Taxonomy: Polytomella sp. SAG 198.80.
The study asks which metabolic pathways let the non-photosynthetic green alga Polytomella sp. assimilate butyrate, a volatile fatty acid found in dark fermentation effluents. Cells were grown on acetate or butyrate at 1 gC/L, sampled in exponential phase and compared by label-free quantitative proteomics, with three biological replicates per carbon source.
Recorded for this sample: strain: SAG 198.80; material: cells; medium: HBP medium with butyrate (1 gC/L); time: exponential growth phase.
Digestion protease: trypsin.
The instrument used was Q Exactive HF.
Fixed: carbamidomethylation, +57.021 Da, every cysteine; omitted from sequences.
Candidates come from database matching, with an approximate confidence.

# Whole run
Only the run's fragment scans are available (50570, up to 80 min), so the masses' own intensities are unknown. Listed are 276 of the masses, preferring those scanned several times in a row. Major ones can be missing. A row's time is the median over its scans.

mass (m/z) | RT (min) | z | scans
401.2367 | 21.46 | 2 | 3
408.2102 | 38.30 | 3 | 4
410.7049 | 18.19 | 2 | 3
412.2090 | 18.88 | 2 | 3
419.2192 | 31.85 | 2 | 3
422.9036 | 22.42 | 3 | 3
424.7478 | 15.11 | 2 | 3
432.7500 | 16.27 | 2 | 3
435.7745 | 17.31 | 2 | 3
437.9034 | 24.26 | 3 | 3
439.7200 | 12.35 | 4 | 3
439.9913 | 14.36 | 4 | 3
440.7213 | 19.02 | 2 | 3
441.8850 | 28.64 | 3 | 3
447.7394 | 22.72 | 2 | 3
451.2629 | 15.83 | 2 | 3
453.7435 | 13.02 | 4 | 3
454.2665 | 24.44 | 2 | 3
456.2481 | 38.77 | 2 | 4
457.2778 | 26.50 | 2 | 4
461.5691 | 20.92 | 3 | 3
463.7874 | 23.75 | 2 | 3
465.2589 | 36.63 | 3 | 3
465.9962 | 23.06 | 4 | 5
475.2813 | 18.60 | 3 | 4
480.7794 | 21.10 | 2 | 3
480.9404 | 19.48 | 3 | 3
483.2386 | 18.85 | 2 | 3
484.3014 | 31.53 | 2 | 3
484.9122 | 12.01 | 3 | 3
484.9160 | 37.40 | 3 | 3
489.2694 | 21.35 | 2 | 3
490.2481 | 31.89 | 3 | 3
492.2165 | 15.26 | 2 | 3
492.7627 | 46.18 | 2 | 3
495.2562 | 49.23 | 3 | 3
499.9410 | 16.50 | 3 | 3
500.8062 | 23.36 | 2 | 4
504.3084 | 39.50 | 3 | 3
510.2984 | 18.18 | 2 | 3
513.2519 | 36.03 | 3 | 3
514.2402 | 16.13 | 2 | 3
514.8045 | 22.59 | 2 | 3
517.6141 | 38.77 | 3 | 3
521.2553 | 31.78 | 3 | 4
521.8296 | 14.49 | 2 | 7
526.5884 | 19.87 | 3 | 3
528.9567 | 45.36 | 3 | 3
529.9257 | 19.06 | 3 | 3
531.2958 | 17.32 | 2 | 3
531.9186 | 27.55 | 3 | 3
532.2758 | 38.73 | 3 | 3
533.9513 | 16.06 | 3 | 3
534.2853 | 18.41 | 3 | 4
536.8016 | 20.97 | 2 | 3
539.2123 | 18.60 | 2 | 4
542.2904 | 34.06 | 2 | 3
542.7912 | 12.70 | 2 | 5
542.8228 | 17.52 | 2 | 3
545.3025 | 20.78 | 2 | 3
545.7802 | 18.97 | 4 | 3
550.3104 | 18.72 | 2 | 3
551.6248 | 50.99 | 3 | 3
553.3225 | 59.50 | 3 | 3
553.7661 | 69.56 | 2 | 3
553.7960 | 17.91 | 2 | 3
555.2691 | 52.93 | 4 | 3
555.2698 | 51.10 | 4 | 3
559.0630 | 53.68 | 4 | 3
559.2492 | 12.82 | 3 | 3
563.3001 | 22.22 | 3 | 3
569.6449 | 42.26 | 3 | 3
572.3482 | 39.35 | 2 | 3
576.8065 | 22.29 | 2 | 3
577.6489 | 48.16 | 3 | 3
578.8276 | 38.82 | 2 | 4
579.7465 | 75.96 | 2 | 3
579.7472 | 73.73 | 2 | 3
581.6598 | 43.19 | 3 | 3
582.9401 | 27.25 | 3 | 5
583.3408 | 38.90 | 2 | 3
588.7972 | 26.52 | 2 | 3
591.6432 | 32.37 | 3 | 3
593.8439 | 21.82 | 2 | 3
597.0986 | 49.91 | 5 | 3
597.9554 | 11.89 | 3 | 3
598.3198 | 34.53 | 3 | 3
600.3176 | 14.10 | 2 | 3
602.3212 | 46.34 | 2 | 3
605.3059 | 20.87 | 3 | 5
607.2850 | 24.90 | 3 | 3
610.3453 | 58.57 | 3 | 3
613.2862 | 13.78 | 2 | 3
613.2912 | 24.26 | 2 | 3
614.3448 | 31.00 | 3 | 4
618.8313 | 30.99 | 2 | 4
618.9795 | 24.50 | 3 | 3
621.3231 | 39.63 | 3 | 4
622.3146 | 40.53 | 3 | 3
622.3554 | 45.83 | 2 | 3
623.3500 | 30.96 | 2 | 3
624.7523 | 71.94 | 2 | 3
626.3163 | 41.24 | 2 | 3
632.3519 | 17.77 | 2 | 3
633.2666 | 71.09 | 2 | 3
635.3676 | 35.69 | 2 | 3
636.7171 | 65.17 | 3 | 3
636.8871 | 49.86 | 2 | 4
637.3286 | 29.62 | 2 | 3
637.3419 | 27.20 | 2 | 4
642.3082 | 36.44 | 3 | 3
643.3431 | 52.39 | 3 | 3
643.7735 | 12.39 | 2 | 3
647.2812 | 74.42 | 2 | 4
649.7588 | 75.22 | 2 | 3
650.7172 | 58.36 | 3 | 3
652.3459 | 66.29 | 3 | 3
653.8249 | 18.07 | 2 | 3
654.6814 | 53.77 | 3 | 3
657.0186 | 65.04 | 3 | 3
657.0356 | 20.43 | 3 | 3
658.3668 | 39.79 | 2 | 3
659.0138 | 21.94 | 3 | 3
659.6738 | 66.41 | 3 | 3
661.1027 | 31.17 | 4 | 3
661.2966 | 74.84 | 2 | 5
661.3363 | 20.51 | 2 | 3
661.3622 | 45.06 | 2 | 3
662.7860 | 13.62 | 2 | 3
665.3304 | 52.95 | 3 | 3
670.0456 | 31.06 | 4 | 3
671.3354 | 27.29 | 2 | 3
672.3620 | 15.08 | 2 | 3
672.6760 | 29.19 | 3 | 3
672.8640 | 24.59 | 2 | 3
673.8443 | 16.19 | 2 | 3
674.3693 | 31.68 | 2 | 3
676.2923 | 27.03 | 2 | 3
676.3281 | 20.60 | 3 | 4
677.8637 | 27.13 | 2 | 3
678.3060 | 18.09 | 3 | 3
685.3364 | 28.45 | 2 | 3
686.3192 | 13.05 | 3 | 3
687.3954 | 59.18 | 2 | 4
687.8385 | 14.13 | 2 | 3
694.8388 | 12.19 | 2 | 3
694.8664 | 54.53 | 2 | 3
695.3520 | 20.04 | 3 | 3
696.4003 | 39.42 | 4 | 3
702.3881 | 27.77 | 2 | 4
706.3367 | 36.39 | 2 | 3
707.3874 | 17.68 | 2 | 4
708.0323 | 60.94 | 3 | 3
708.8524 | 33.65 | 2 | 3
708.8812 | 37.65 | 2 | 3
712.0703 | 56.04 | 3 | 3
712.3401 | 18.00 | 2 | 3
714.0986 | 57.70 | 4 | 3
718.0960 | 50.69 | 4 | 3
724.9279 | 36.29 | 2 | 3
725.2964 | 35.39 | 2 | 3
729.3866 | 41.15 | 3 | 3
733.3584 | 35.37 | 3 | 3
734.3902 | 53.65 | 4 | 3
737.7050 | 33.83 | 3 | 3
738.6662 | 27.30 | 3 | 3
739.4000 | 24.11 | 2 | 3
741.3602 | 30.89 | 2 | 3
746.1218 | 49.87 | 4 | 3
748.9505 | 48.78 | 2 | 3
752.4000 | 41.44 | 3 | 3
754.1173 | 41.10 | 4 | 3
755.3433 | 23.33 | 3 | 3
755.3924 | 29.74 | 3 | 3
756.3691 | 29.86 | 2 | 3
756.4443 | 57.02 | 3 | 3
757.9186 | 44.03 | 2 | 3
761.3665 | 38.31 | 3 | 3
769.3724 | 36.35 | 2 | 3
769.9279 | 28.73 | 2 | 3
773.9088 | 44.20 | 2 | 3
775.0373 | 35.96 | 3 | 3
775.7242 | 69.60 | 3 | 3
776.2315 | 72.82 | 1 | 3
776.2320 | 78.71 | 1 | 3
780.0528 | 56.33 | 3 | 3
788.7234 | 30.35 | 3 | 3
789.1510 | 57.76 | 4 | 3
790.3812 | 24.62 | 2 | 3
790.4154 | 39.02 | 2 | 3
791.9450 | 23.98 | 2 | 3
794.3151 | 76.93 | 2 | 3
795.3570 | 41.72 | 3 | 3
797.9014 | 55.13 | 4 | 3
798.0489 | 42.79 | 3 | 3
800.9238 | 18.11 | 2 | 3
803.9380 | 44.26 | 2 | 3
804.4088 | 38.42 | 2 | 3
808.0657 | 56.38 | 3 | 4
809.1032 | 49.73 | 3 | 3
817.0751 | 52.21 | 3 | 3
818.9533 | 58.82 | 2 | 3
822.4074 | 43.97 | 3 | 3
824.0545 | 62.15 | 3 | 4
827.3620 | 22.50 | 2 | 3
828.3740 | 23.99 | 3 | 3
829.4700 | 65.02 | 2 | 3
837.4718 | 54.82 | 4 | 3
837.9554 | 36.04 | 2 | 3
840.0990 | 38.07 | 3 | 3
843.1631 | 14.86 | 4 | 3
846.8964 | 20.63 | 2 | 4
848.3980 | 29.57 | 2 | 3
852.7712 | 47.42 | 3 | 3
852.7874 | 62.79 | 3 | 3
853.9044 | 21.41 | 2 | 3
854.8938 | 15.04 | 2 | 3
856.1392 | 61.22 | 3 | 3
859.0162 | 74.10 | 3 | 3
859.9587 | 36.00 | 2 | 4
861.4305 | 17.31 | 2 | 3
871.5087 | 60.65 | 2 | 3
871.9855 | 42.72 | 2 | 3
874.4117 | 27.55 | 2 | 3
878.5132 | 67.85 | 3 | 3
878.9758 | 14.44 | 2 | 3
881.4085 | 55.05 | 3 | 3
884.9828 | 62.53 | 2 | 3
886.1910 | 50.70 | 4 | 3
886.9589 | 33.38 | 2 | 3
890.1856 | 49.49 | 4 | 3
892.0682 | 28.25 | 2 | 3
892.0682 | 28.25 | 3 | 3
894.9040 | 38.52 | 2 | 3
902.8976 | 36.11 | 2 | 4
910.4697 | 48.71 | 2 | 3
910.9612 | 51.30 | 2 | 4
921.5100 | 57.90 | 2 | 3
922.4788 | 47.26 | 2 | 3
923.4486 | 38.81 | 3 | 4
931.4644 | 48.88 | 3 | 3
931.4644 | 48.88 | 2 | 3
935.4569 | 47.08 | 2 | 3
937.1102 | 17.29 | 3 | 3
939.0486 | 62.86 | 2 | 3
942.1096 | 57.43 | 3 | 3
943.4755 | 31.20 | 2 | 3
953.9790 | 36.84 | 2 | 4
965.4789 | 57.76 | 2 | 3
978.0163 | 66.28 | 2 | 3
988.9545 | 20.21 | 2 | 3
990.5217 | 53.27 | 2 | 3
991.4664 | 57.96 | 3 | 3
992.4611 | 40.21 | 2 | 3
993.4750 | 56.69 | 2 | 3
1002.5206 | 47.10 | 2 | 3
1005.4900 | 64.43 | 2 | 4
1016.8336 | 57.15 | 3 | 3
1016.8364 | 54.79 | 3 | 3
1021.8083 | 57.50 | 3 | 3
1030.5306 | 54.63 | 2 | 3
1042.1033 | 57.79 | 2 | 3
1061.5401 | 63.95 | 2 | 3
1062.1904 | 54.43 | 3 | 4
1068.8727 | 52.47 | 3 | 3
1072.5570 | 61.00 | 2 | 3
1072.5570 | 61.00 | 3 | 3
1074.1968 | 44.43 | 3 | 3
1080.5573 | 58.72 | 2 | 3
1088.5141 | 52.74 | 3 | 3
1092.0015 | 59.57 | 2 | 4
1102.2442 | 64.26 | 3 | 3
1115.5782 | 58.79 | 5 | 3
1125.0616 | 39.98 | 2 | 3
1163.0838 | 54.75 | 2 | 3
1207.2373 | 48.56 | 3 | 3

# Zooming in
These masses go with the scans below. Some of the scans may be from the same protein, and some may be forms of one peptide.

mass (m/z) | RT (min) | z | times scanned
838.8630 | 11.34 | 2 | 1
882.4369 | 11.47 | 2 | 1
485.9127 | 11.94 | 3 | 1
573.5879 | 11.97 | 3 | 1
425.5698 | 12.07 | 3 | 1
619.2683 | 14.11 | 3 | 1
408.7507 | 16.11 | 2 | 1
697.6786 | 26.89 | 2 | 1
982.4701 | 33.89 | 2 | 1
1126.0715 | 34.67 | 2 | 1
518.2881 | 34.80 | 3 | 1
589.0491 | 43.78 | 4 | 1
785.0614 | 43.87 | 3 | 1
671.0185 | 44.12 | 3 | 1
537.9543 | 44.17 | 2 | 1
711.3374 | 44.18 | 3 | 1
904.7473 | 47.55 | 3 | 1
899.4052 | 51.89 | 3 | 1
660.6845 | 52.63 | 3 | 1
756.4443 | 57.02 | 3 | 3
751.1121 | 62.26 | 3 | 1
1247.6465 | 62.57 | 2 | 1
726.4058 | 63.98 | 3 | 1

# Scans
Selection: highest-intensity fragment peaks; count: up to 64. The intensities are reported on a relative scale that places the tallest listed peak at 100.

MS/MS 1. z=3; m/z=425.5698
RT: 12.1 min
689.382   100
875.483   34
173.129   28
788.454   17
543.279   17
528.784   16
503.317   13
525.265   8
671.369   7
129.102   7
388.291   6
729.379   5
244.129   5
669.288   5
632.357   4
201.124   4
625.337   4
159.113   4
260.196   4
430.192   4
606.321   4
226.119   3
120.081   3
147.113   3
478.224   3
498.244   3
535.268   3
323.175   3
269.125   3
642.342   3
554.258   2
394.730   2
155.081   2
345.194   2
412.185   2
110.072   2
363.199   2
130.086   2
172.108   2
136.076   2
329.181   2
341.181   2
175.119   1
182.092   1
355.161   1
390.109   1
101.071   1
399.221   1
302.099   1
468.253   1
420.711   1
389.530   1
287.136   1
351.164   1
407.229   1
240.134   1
Explained peaks: {"y1": 147.11, "y2": 260.20, "y3": 388.29, "y4": 503.32, "y5": 632.36, "y6": 689.38, "y6^2": 345.19, "y7": 788.45, "y7^2": 394.73, "y8": 875.48, "b2": 201.12, "b3": 329.18, "y1-18": 129.10, "y1-17": 130.09, "y6-18": 671.37, "y10-18^2": 528.78, "b7-18": 625.34, "a2": 173.13, "DK internal": 244.13, "QAS-18 internal": 269.13, "QAS internal": 287.14, "GED internal": 302.10, "GEDK internal": 430.19, "immonium Q": 101.07}
Best candidate: SLQASVGEDKLK
ID confidence: 99%
Protein: Uncharacterized protein (PPAR00522_LOCUS9227, A0A7S0YF17, Polytomella parva)

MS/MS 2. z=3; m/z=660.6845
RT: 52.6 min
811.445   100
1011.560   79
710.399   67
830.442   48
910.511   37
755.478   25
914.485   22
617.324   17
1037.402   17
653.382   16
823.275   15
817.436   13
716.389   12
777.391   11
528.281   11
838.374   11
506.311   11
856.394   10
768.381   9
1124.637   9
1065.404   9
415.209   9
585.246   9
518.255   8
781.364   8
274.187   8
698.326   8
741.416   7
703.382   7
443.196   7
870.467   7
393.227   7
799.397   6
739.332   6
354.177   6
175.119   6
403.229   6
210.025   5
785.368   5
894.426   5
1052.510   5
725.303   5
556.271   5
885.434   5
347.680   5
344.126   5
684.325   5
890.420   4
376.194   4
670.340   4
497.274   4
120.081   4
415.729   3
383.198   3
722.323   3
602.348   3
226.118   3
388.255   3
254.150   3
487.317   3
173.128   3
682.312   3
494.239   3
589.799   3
Explained peaks: {"y1": 175.12, "y3": 393.23, "y4": 506.31, "y5": 653.38, "y6": 710.40, "y7": 811.45, "y8": 910.51, "y9": 1011.56, "y10": 1124.64, "b5": 497.27, "b7": 785.37, "b8": 856.39, "y3-17": 376.19, "b3-18": 254.15, "b8-18": 838.37, "b10-18": 1052.51, "a2": 173.13, "PQ internal": 226.12, "PQQ internal": 354.18, "PQQCA internal": 585.25, "PQQCAI internal": 698.33, "immonium F": 120.08}
Best candidate: ISAPQQCAITVTGFIFAR
ID confidence: 99%
Protein: Mitochondrial pyruvate carrier (PPAR00522_LOCUS7145, A0A7S0UT15, Polytomella parva)

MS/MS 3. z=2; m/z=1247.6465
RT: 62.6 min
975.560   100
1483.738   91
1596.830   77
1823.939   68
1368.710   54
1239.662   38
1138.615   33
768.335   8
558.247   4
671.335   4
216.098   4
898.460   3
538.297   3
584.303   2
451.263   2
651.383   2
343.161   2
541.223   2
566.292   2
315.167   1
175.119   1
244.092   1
Explained peaks: {"y1": 175.12, "y3": 451.26, "y4": 538.30, "y5": 651.38, "y9": 975.56, "y10": 1138.62, "y11": 1239.66, "y12": 1368.71, "y13": 1483.74, "y14": 1596.83, "y16": 1823.94, "b2": 216.10, "b3": 315.17, "b5": 558.25, "b6": 671.34, "b8": 898.46, "b5-17": 541.22, "DQ internal": 244.09, "QVD internal": 343.16}
Best candidate: SQVDQLNLLDETYPGGLLSYIR
ID confidence: 99%
Protein: UTP-monosaccharide-1-phosphate uridylyltransferase (PPAR00522_LOCUS19656, A0A7S0VJK7, Polytomella parva)

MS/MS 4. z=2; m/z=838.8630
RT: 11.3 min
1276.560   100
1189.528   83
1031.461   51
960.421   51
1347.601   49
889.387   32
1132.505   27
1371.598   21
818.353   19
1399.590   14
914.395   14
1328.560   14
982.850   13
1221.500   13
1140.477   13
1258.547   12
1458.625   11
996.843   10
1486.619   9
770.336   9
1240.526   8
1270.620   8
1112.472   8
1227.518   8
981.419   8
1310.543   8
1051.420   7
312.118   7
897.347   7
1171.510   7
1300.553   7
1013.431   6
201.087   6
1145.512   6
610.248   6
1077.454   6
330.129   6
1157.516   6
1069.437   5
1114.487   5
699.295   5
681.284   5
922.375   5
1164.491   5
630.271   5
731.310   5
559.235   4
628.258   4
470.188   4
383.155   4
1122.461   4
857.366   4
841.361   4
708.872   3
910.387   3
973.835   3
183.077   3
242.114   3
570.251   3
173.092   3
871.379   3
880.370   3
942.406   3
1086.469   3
Explained peaks: no ion series assigned
Best candidate: no confident match

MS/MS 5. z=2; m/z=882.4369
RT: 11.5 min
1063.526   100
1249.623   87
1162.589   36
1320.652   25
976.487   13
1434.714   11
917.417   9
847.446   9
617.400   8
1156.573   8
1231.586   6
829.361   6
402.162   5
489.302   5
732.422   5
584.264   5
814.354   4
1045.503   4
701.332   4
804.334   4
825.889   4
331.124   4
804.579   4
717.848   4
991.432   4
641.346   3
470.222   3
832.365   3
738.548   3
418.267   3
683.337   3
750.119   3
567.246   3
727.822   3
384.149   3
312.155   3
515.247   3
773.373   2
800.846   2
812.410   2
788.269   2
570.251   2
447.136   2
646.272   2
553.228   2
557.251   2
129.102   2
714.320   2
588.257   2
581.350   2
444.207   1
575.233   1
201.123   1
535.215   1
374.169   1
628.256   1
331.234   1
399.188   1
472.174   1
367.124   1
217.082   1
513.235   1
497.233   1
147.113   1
Explained peaks: {"y1": 147.11, "y3": 331.23, "y4": 418.27, "y5": 489.30, "y6": 617.40, "y7": 732.42, "y8": 847.45, "y9": 976.49, "y10": 1063.53, "y11": 1162.59, "y12": 1249.62, "y13": 1320.65, "y14": 1434.71, "y14^2": 717.85, "y16^2": 825.89, "b2": 201.12, "b4": 444.21, "b5": 515.25, "b9": 917.42, "y1-18": 129.10, "y10-18": 1045.50, "y15-18^2": 773.37, "b3-18": 312.16, "b5-18": 497.23, "b6-18": 584.26, "b7-18": 683.34, "SE internal": 217.08, "SEN internal": 331.12, "SENA internal": 402.16, "SEDD internal": 447.14}
Best candidate: ISENASVSEDDKASALK
ID confidence: 99%
Protein: Uncharacterized protein (PPAR00522_LOCUS9772, A0A7S0V3W5, Polytomella parva)

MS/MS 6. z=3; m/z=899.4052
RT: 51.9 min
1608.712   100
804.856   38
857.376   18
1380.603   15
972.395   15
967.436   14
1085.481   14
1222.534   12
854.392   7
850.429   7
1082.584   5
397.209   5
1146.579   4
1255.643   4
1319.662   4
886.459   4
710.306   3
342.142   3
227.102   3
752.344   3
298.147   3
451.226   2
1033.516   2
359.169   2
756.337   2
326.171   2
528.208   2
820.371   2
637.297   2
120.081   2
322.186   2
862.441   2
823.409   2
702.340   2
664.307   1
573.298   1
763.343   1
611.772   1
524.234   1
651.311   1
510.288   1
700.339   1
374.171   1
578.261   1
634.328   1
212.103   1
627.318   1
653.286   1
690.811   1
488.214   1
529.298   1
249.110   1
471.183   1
Explained peaks: {"y2": 322.19, "y3": 451.23, "y5": 653.29, "y6": 710.31, "y7": 857.38, "y8": 972.40, "y9": 1085.48, "y10": 1222.53, "y10^2": 611.77, "y12": 1380.60, "y12^2": 690.81, "y13^2": 756.34, "y14": 1608.71, "y14^2": 804.86, "y15^2": 854.39, "y17^2": 967.44, "b2": 212.10, "b3": 359.17, "b4": 488.21, "b7": 763.34, "b3-17": 342.14, "b4-17": 471.18, "b5-17": 528.21, "PE internal": 227.10, "PEV internal": 326.17, "PFE internal": 374.17, "PFEGF internal": 578.26, "immonium F": 120.08}
Best candidate: NPFEGFAPEVPMGTHLDFGSDEFR
ID confidence: 99%
Protein: UTP-monosaccharide-1-phosphate uridylyltransferase (PPAR00522_LOCUS19656, A0A7S0VJK7, Polytomella parva)
Looks chimeric with: ALFM[Oxidation]TALM[Oxidation]TGFAIYSK, 2+, precursor 898.95. Ions: y3 397.21, y4 510.29, b6 651.31, y8 886.46, y10 1146.58

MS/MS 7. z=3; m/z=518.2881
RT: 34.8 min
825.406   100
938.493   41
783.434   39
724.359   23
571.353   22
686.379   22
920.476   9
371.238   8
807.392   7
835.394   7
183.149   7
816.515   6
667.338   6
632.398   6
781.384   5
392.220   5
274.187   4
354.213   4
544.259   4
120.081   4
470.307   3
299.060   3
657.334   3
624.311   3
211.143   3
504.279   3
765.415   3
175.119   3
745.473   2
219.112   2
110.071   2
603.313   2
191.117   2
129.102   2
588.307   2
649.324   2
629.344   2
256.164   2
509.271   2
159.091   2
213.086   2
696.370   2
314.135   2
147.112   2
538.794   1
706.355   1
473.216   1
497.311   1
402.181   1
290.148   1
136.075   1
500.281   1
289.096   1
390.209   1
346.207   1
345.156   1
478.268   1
Explained peaks: no ion series assigned
Best candidate: unknown

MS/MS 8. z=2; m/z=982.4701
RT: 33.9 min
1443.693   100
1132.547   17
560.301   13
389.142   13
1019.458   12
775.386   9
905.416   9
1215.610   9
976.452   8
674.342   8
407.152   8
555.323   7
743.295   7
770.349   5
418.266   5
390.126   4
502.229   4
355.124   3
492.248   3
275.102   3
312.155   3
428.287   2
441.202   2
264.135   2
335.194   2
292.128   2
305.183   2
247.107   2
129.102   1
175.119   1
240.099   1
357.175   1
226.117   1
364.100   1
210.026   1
Explained peaks: {"y3": 335.19, "y5": 560.30, "y6": 674.34, "y7": 775.39, "y9": 1019.46, "y10": 1132.55, "y13": 1443.69, "b2": 292.13, "b3": 407.15, "y1-18": 129.10, "b2-17": 275.10, "b3-18": 389.14, "b3-17": 390.13, "b4-18": 502.23, "a2": 264.14, "PQ internal": 226.12, "PDV internal": 312.16}
Best candidate: QYDIPDVIEDTNPQTSK as its M+1 isotope
ID confidence: 99%
Protein: Cleft lip and palate associated transmembrane protein (PPAR00522_LOCUS17944, A0A7S0YSI7, Polytomella parva)

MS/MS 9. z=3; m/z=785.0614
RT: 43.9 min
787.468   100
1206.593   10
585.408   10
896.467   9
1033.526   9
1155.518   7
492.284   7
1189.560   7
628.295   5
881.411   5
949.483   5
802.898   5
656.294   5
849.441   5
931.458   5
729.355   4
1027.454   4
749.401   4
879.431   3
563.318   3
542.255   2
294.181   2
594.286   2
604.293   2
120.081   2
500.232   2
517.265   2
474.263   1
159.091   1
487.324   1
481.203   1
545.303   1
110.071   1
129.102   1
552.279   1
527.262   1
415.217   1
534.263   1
Explained peaks: {"y2": 294.18, "y4": 492.28, "y5": 563.32, "y6": 749.40, "y7": 896.47, "y8": 1033.53, "y8^2": 517.27, "y15^2": 849.44, "b5": 656.29, "b8": 881.41, "b11^2": 604.29, "b13^2": 729.36, "b14^2": 802.90, "b16^2": 931.46, "y1-18": 129.10, "y4-18": 474.26, "y5-18": 545.30, "y7-17": 879.43, "b11-18": 1189.56, "a5": 628.30, "HFWA internal": 542.26, "PAGPQT internal": 552.28, "immonium H": 110.07, "immonium F": 120.08, "immonium W": 159.09}
Best candidate: AFWNHPAGPQTIHFWAPTFK
ID confidence: 90%
Protein: Mitochondrial pyruvate carrier (PPAR00522_LOCUS7145, A0A7S0UT15, Polytomella parva)

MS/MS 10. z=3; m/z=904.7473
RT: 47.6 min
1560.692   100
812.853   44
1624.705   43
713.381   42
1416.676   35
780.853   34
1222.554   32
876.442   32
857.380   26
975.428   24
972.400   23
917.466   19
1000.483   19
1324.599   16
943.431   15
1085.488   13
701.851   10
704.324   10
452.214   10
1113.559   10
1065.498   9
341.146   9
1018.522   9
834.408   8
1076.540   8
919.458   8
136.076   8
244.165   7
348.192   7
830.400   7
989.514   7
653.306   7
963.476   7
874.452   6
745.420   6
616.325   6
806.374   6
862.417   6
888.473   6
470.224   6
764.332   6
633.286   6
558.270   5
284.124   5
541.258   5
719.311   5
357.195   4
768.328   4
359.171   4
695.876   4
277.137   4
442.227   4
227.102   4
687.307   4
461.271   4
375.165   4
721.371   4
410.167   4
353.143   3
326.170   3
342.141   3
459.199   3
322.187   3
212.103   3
Against scan 6, the neutral mass is about 16.03 Da heavier. Recurring here: that scan's b2, b3, y2, y7, y8, y9 and y10. Shifted by that mass, divided by the ion's charge: that scan's y14 to 1624.71, y14^2 to 812.85, y17^2 to 975.43.
Explained peaks: {"y2": 322.19, "y7": 857.38, "y8": 972.40, "y9": 1085.49, "y10": 1222.55, "y13^2": 764.33, "y14": 1624.71, "y14^2": 812.85, "y17^2": 975.43, "b2": 212.10, "b3": 359.17, "y14-64^2": 780.85, "b3-17": 342.14, "PEV internal": 326.17, "PM[Oxidation]GTHL internal": 653.31}
Best candidate: NPFEGFAPEVPM[Oxidation]GTHLDFGSDEFR
ID confidence: 90%
Protein: UTP-monosaccharide-1-phosphate uridylyltransferase (PPAR00522_LOCUS19656, A0A7S0VJK7, Polytomella parva)

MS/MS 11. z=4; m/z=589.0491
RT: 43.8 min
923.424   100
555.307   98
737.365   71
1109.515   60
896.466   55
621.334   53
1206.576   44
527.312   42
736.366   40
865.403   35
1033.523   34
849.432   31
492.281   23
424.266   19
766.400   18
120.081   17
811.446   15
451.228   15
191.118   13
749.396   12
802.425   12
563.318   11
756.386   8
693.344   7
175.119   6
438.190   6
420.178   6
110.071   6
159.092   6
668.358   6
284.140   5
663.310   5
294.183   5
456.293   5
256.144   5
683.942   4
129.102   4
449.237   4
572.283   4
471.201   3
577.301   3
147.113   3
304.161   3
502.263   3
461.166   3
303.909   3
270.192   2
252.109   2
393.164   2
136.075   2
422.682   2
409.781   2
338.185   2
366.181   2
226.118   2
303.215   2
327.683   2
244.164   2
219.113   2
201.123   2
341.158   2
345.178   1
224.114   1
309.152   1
The same neutral mass as scan 9, at another charge and at about the same time. Shared peaks include scan 9's y2, y4, y5, y6, y7 and y8.
Explained peaks: {"y1": 147.11, "y2": 294.18, "y4": 492.28, "y5": 563.32, "y6": 749.40, "y7": 896.47, "y8": 1033.52, "y8^3": 345.18, "b2": 219.11, "y1-18": 129.10, "y13-18^2": 756.39, "a2": 191.12, "PAG internal": 226.12, "WNH internal": 438.19, "PAGPQ internal": 451.23, "immonium H": 110.07, "immonium F": 120.08, "immonium W": 159.09}
Best candidate: AFWNHPAGPQTIHFWAPTFK
ID confidence: 90%
Protein: Mitochondrial pyruvate carrier (PPAR00522_LOCUS7145, A0A7S0UT15, Polytomella parva)

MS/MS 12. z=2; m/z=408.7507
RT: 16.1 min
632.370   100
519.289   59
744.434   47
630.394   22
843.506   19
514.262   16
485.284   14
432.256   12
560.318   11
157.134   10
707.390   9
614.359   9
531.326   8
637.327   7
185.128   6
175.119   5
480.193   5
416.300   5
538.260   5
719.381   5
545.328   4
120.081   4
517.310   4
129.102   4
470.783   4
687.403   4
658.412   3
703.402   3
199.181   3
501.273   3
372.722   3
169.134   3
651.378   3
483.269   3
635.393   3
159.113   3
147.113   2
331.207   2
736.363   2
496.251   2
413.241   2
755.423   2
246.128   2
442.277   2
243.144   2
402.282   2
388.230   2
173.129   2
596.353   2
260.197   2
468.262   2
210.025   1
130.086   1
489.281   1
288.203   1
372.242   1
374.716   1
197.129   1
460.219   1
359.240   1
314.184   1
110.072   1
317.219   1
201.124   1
Explained peaks: {"y1": 147.11, "y3": 432.26, "y4": 519.29, "y5": 632.37, "b2": 185.13, "y1-18": 129.10, "y1-17": 130.09, "y4-18": 501.27, "y5-18": 614.36, "a2": 157.13, "LS-28 internal": 173.13, "LS internal": 201.12}
Best candidate: AILSERK
ID confidence: 45%
Alternatives: another sequence or form (prob. 55%)
Protein: Uncharacterized protein (PPAR00522_LOCUS9630, A0A7S0UVM7, Polytomella parva), if the peptide is right

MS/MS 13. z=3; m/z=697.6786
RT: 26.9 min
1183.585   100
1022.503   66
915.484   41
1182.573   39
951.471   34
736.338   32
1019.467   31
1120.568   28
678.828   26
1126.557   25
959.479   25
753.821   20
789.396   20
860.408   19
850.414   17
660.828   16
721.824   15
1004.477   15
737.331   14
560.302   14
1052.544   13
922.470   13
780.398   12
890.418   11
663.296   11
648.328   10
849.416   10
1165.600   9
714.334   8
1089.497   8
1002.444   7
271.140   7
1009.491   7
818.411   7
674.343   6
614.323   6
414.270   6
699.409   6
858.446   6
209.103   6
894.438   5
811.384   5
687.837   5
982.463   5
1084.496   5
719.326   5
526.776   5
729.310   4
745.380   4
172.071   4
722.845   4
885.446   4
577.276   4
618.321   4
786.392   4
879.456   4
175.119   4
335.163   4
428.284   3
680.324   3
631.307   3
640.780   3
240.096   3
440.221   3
Explained peaks: {"y5": 560.30, "y6": 674.34, "y8": 890.42, "y9": 1019.47, "b5": 648.33, "b6": 745.38, "b7": 860.41, "b8": 959.48, "y9-17": 1002.44, "b5-17": 631.31, "b10-18": 1183.59}
Best candidate: KQYDIPDVIEDTNPQTSK
ID confidence: 90%
Protein: Cleft lip and palate associated transmembrane protein (PPAR00522_LOCUS17944, A0A7S0YSI7, Polytomella parva)

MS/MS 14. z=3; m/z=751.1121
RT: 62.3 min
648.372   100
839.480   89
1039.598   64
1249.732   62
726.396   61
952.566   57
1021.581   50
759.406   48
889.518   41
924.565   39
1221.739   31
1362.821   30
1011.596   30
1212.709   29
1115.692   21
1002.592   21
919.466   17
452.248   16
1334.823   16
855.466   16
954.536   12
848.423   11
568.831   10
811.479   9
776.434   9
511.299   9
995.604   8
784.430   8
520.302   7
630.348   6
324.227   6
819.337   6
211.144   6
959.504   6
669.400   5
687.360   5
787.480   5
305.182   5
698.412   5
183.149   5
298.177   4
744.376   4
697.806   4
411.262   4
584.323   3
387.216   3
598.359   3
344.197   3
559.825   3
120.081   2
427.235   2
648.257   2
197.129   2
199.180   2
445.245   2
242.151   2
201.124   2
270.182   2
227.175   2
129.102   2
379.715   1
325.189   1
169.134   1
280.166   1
Explained peaks: {"y3": 305.18, "y4": 452.25, "y6": 648.37, "y7": 776.43, "y8": 889.52, "y9": 1002.59, "y10": 1115.69, "b3": 387.22, "b6": 726.40, "b7": 839.48, "b8": 952.57, "b9": 1039.60, "b9^2": 520.30, "b10^2": 568.83, "b11": 1249.73, "b12": 1362.82, "y1-18": 129.10, "y7-17": 759.41, "y7-18^2": 379.72, "y11-17^2": 598.36, "y13-17^2": 698.41, "b9-18": 1021.58, "b9-18^2": 511.30, "b10-18^2": 559.83, "a8": 924.57, "a9": 1011.60, "a11": 1221.74, "a12": 1334.82, "PV-28 internal": 169.13, "PL-28 internal": 183.15, "PV internal": 197.13, "LI-28 internal": 199.18, "IS internal": 201.12, "PL internal": 211.14, "LI internal": 227.18, "IQ internal": 242.15, "ISP-18 internal": 280.17, "ISP internal": 298.18, "PLL internal": 324.23, "QPV internal": 325.19, "PVF internal": 344.20, "LISP internal": 411.26, "PVFT internal": 445.25, "immonium F": 120.08}
Best candidate: VMRPLELISPLLIQPVFTGK
ID confidence: 99%
Protein: Peroxisomal membrane protein 11C (PPAR00522_LOCUS6639, A0A7S0US10, Polytomella parva)

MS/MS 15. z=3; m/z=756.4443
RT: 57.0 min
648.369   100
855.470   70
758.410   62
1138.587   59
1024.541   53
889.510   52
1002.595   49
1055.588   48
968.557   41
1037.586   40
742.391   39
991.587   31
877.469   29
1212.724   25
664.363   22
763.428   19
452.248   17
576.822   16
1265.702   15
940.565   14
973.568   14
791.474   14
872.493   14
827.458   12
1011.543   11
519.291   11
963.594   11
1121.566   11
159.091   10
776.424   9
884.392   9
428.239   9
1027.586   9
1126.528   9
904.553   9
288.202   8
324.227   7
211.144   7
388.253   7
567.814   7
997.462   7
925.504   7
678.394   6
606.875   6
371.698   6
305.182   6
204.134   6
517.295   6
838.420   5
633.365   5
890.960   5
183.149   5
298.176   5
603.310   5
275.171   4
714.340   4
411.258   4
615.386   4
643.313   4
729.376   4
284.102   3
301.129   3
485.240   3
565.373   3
Relative to scan 14, this peptide measures about 16.00 Da heavier. Shared peaks include that scan's y3, y4, y6, y7, y8 and y9. Moved by the same mass, divided by the ion's charge: scan 14's b6 to 742.39, b7 to 855.47, b8 to 968.56, b9 to 1055.59, b10^2 to 576.82.
Explained peaks: {"y2": 204.13, "y3": 305.18, "y4": 452.25, "y6": 648.37, "y7": 776.42, "y8": 889.51, "y9": 1002.60, "y11": 1212.72, "y11^2": 606.88, "b6": 742.39, "b6^2": 371.70, "b7": 855.47, "b7^2": 428.24, "b8": 968.56, "b9": 1055.59, "b10^2": 576.82, "b11^2": 633.37, "y7-18": 758.41, "y8-17": 872.49, "b5-18^2": 298.18, "b6-64": 678.39, "b7-64": 791.47, "b8-64": 904.55, "b9-64": 991.59, "b9-18": 1037.59, "b9-18^2": 519.29, "b10-18^2": 567.81, "b17-17^2": 973.57, "a8": 940.57, "a9": 1027.59, "PL-28 internal": 183.15, "PL internal": 211.14, "PLL internal": 324.23, "LISP internal": 411.26}
Best candidate: VM[Oxidation]RPLELISPLLIQPVFTGK
ID confidence: 99%
Protein: Peroxisomal membrane protein 11C (PPAR00522_LOCUS6639, A0A7S0US10, Polytomella parva)

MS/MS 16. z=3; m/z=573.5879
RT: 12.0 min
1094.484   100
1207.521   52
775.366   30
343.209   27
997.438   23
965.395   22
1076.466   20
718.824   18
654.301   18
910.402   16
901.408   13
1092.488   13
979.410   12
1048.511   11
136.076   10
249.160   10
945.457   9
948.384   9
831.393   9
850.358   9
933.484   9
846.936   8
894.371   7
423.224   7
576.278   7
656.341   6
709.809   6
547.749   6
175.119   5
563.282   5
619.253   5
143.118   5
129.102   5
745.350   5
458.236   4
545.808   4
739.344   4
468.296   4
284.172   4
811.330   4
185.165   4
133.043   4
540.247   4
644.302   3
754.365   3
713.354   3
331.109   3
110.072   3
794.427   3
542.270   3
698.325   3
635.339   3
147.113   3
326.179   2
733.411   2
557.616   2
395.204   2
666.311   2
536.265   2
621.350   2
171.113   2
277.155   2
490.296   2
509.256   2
Explained peaks: {"y1": 147.11, "y2": 284.17, "y4": 576.28, "y5": 739.34, "y7": 910.40, "y8": 997.44, "y9": 1094.48, "y9^2": 547.75, "b2": 277.16, "y1-18": 129.10, "y3-18": 395.20, "y10-17^2": 619.25, "a2": 249.16, "immonium H": 110.07, "immonium C(cam)": 133.04, "immonium Y": 136.08}
Best candidate: LYSTCPSGNYYEHK
ID confidence: 99%
Protein: Uncharacterized protein (PPAR00522_LOCUS9227, A0A7S0YF17, Polytomella parva)

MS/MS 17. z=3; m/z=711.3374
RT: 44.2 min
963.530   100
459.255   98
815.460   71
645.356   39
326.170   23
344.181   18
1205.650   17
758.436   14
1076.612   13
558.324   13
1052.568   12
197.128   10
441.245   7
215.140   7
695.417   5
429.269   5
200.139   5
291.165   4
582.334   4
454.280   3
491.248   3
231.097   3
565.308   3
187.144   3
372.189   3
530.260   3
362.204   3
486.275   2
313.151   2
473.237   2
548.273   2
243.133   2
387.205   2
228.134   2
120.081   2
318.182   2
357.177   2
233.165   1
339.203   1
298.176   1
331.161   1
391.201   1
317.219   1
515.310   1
Explained peaks: {"y3": 317.22, "y4": 454.28, "y5": 582.33, "y6": 695.42, "y9": 1052.57, "b2": 228.13, "b3": 357.18, "y5-17": 565.31, "a2": 200.14}
Best candidate: NLEAMESSSMDELIQHGLK
ID confidence: 90%
Protein: Uncharacterized protein (PPAR00522_LOCUS9227, A0A7S0YF17, Polytomella parva)

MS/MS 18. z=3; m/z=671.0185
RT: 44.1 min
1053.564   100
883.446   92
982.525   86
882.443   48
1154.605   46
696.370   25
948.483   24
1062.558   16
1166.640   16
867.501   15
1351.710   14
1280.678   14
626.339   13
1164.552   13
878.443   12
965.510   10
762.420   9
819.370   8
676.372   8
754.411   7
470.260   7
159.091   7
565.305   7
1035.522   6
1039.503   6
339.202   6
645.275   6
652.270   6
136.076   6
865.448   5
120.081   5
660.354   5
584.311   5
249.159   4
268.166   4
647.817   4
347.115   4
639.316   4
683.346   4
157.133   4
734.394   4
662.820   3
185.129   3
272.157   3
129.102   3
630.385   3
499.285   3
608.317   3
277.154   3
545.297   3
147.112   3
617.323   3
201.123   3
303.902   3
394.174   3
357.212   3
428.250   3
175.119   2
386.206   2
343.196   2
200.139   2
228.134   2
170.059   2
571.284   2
Explained peaks: {"y1": 147.11, "y4": 470.26, "y6": 754.41, "y7": 867.50, "y8": 982.53, "y9": 1053.56, "y10": 1166.64, "y11": 1280.68, "y12": 1351.71, "y12^2": 676.37, "b2": 347.12, "y1-18": 129.10, "y8-17": 965.51, "SLA internal": 272.16, "immonium W": 159.09}
Best candidate: WCISLANIADIQRPPEK
ID confidence: 99%
Protein: Mitochondrial pyruvate carrier (PPAR00522_LOCUS7145, A0A7S0UT15, Polytomella parva)

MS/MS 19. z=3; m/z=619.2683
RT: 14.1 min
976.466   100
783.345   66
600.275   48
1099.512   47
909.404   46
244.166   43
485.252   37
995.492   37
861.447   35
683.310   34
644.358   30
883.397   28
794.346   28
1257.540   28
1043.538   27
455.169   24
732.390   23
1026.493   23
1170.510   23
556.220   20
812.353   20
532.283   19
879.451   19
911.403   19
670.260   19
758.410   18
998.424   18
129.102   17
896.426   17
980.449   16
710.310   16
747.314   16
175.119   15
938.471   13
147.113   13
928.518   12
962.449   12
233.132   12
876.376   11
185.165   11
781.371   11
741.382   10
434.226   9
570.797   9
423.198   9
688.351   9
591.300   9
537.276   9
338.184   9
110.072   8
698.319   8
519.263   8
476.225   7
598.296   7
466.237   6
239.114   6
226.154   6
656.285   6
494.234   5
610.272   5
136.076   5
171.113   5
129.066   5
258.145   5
Explained peaks: {"y1": 175.12, "y2": 338.18, "y3": 485.25, "y4": 600.28, "y5": 747.31, "b2": 129.07, "b10": 909.40, "b11": 980.45, "y7-64": 883.40, "y8-64": 998.42, "y10-64": 1170.51, "y11-64": 1257.54, "immonium H": 110.07, "immonium Y": 136.08}
Best candidate: AGAPTHSATDAEM[Oxidation]DFYR
ID confidence: 99%
Protein: UTP-monosaccharide-1-phosphate uridylyltransferase (PPAR00522_LOCUS19656, A0A7S0VJK7, Polytomella parva)

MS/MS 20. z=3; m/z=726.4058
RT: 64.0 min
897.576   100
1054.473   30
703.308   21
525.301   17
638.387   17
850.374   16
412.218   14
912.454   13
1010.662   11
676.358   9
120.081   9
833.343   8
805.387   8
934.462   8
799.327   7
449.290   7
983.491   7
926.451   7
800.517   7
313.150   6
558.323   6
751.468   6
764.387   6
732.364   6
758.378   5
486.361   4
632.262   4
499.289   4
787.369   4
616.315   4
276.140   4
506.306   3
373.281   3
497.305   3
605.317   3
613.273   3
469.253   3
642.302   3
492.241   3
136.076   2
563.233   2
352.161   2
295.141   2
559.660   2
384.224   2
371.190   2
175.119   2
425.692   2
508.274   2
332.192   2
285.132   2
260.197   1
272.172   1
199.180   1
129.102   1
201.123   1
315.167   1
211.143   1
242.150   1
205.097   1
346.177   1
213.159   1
Explained peaks: {"y2": 260.20, "y3": 373.28, "y4": 486.36, "y7": 800.52, "y8": 897.58, "y8^2": 449.29, "y9": 1010.66, "b5": 632.26, "b6": 703.31, "b7": 850.37, "b9": 1054.47, "y1-18": 129.10, "b7-17": 833.34, "FG internal": 205.10, "LP internal": 211.14, "VI internal": 213.16, "FF internal": 295.14, "PSQ internal": 313.15, "SQV internal": 315.17, "LEQ internal": 371.19, "PSQV internal": 412.22, "PSQVI internal": 525.30, "PSQVIL internal": 638.39, "immonium F": 120.08}
Best candidate: M[Oxidation]LEQNAFFGLLPSQVILLK
ID confidence: 99%
Protein: UTP-monosaccharide-1-phosphate uridylyltransferase (PPAR00522_LOCUS19656, A0A7S0VJK7, Polytomella parva)

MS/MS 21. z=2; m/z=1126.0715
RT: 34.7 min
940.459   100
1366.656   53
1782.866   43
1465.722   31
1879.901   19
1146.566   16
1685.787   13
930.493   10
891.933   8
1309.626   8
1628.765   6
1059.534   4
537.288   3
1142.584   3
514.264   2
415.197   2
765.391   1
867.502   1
Explained peaks: no ion series assigned
Best candidate: not identified

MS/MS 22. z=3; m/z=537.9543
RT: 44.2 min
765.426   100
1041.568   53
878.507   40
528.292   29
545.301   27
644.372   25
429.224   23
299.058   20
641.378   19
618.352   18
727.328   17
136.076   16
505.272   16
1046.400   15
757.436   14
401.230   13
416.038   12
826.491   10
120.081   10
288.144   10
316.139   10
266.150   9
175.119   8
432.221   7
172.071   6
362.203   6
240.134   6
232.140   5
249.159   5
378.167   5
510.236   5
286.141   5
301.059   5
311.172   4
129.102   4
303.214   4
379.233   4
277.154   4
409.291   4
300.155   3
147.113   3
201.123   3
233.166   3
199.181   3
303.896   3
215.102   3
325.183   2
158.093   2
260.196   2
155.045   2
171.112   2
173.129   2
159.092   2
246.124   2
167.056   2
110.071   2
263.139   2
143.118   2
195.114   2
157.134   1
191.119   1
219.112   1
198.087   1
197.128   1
Explained peaks: {"y1": 147.11, "y2": 303.21, "y4": 505.27, "y5": 618.35, "y6": 765.43, "y7": 878.51, "y8": 1041.57, "b2": 172.07, "y1-18": 129.10, "b2-17": 155.05, "IS-28 internal": 173.13, "IS internal": 201.12, "DV internal": 215.10, "YL-28 internal": 249.16, "VY internal": 263.14, "YL internal": 277.15, "ADV internal": 286.14, "LAD internal": 300.16, "DVY internal": 378.17, "immonium F": 120.08, "immonium Y": 136.08}
Best candidate: GNLADVYLFISDRK as its M+1 isotope
ID confidence: 95%
Protein: Cleft lip and palate associated transmembrane protein (PPAR00522_LOCUS17944, A0A7S0YSI7, Polytomella parva)

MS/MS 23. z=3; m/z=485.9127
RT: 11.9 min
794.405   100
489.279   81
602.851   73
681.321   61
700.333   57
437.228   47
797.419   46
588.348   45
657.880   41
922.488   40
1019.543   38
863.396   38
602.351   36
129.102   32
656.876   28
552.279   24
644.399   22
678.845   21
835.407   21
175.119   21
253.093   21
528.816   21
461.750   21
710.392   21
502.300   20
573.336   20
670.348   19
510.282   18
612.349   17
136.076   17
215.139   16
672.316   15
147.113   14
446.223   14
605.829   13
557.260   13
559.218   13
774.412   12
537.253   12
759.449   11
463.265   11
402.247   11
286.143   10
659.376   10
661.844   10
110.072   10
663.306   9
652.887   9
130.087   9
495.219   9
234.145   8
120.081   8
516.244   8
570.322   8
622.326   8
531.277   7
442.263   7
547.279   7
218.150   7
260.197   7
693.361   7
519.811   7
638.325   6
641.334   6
Explained peaks: {"y1": 175.12, "y4": 552.28, "y5": 681.32, "y6": 794.41, "y7": 922.49, "y7^2": 461.75, "y8": 1019.54, "y8^2": 510.28, "y5-18": 663.31, "immonium H": 110.07, "immonium Y": 136.08}
Best candidate: SPHDPKLEDVYR
ID confidence: 99%
Protein: Calcium-dependent protein kinase (PPAR00522_LOCUS6329, A0A7S0URY2, Polytomella parva)

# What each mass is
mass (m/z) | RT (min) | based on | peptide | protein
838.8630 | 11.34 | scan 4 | not assigned | -
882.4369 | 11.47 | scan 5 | ISENASVSEDDKASALK | Uncharacterized protein (A0A7S0V3W5)
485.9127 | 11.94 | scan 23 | SPHDPKLEDVYR | Calcium-dependent protein kinase (A0A7S0URY2)
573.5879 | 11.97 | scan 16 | LYSTCPSGNYYEHK | Uncharacterized protein (A0A7S0YF17)
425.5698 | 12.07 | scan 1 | SLQASVGEDKLK | Uncharacterized protein (A0A7S0YF17)
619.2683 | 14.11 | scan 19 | AGAPTHSATDAEM[Oxidation]DFYR | UTP-monosaccharide-1-phosphate uridylyltransferase (A0A7S0VJK7)
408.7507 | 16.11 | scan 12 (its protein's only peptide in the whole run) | AILSERK (only a guess) | Uncharacterized protein (A0A7S0UVM7), if the peptide is right (rests on one peptide)
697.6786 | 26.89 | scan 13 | KQYDIPDVIEDTNPQTSK | Cleft lip and palate associated transmembrane protein (A0A7S0YSI7)
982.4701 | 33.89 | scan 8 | QYDIPDVIEDTNPQTSK as its M+1 isotope | Cleft lip and palate associated transmembrane protein (A0A7S0YSI7)
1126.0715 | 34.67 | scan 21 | not assigned | -
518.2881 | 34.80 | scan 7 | not assigned | -
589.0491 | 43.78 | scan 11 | AFWNHPAGPQTIHFWAPTFK | Mitochondrial pyruvate carrier (A0A7S0UT15)
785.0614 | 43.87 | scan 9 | AFWNHPAGPQTIHFWAPTFK | Mitochondrial pyruvate carrier (A0A7S0UT15)
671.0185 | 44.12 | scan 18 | WCISLANIADIQRPPEK | Mitochondrial pyruvate carrier (A0A7S0UT15)
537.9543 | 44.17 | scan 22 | GNLADVYLFISDRK as its M+1 isotope | Cleft lip and palate associated transmembrane protein (A0A7S0YSI7)
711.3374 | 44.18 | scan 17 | NLEAMESSSMDELIQHGLK | Uncharacterized protein (A0A7S0YF17)
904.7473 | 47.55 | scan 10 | NPFEGFAPEVPM[Oxidation]GTHLDFGSDEFR | UTP-monosaccharide-1-phosphate uridylyltransferase (A0A7S0VJK7)
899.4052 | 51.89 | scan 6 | NPFEGFAPEVPMGTHLDFGSDEFR | UTP-monosaccharide-1-phosphate uridylyltransferase (A0A7S0VJK7)
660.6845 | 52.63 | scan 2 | ISAPQQCAITVTGFIFAR | Mitochondrial pyruvate carrier (A0A7S0UT15)
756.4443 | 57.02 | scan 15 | VM[Oxidation]RPLELISPLLIQPVFTGK | Peroxisomal membrane protein 11C (A0A7S0US10)
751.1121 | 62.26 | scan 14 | VMRPLELISPLLIQPVFTGK | Peroxisomal membrane protein 11C (A0A7S0US10)
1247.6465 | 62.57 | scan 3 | SQVDQLNLLDETYPGGLLSYIR | UTP-monosaccharide-1-phosphate uridylyltransferase (A0A7S0VJK7)
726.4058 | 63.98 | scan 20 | M[Oxidation]LEQNAFFGLLPSQVILLK | UTP-monosaccharide-1-phosphate uridylyltransferase (A0A7S0VJK7)

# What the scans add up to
- Scans 1, 16 and 17: 3 peptides of Uncharacterized protein (PPAR00522_LOCUS9227, A0A7S0YF17, Polytomella parva). These scans cover residues 16-29 and 47-77 of its 115 residues.
- Scans 2, 9, 11 and 18: 3 peptides of Mitochondrial pyruvate carrier (PPAR00522_LOCUS7145, A0A7S0UT15, Polytomella parva). These scans cover residues 10-64 of its 121 residues.
- Scans 3, 6, 10, 19 and 20: 4 peptides of UTP-monosaccharide-1-phosphate uridylyltransferase (PPAR00522_LOCUS19656, A0A7S0VJK7, Polytomella parva). These scans cover residues 95-116, 130-153, 255-273 and 610-626 of its 958 residues.
- Scans 8, 13 and 22: 3 peptides of Cleft lip and palate associated transmembrane protein (PPAR00522_LOCUS17944, A0A7S0YSI7, Polytomella parva). These scans cover residues 49-66 and 80-93 of its 620 residues.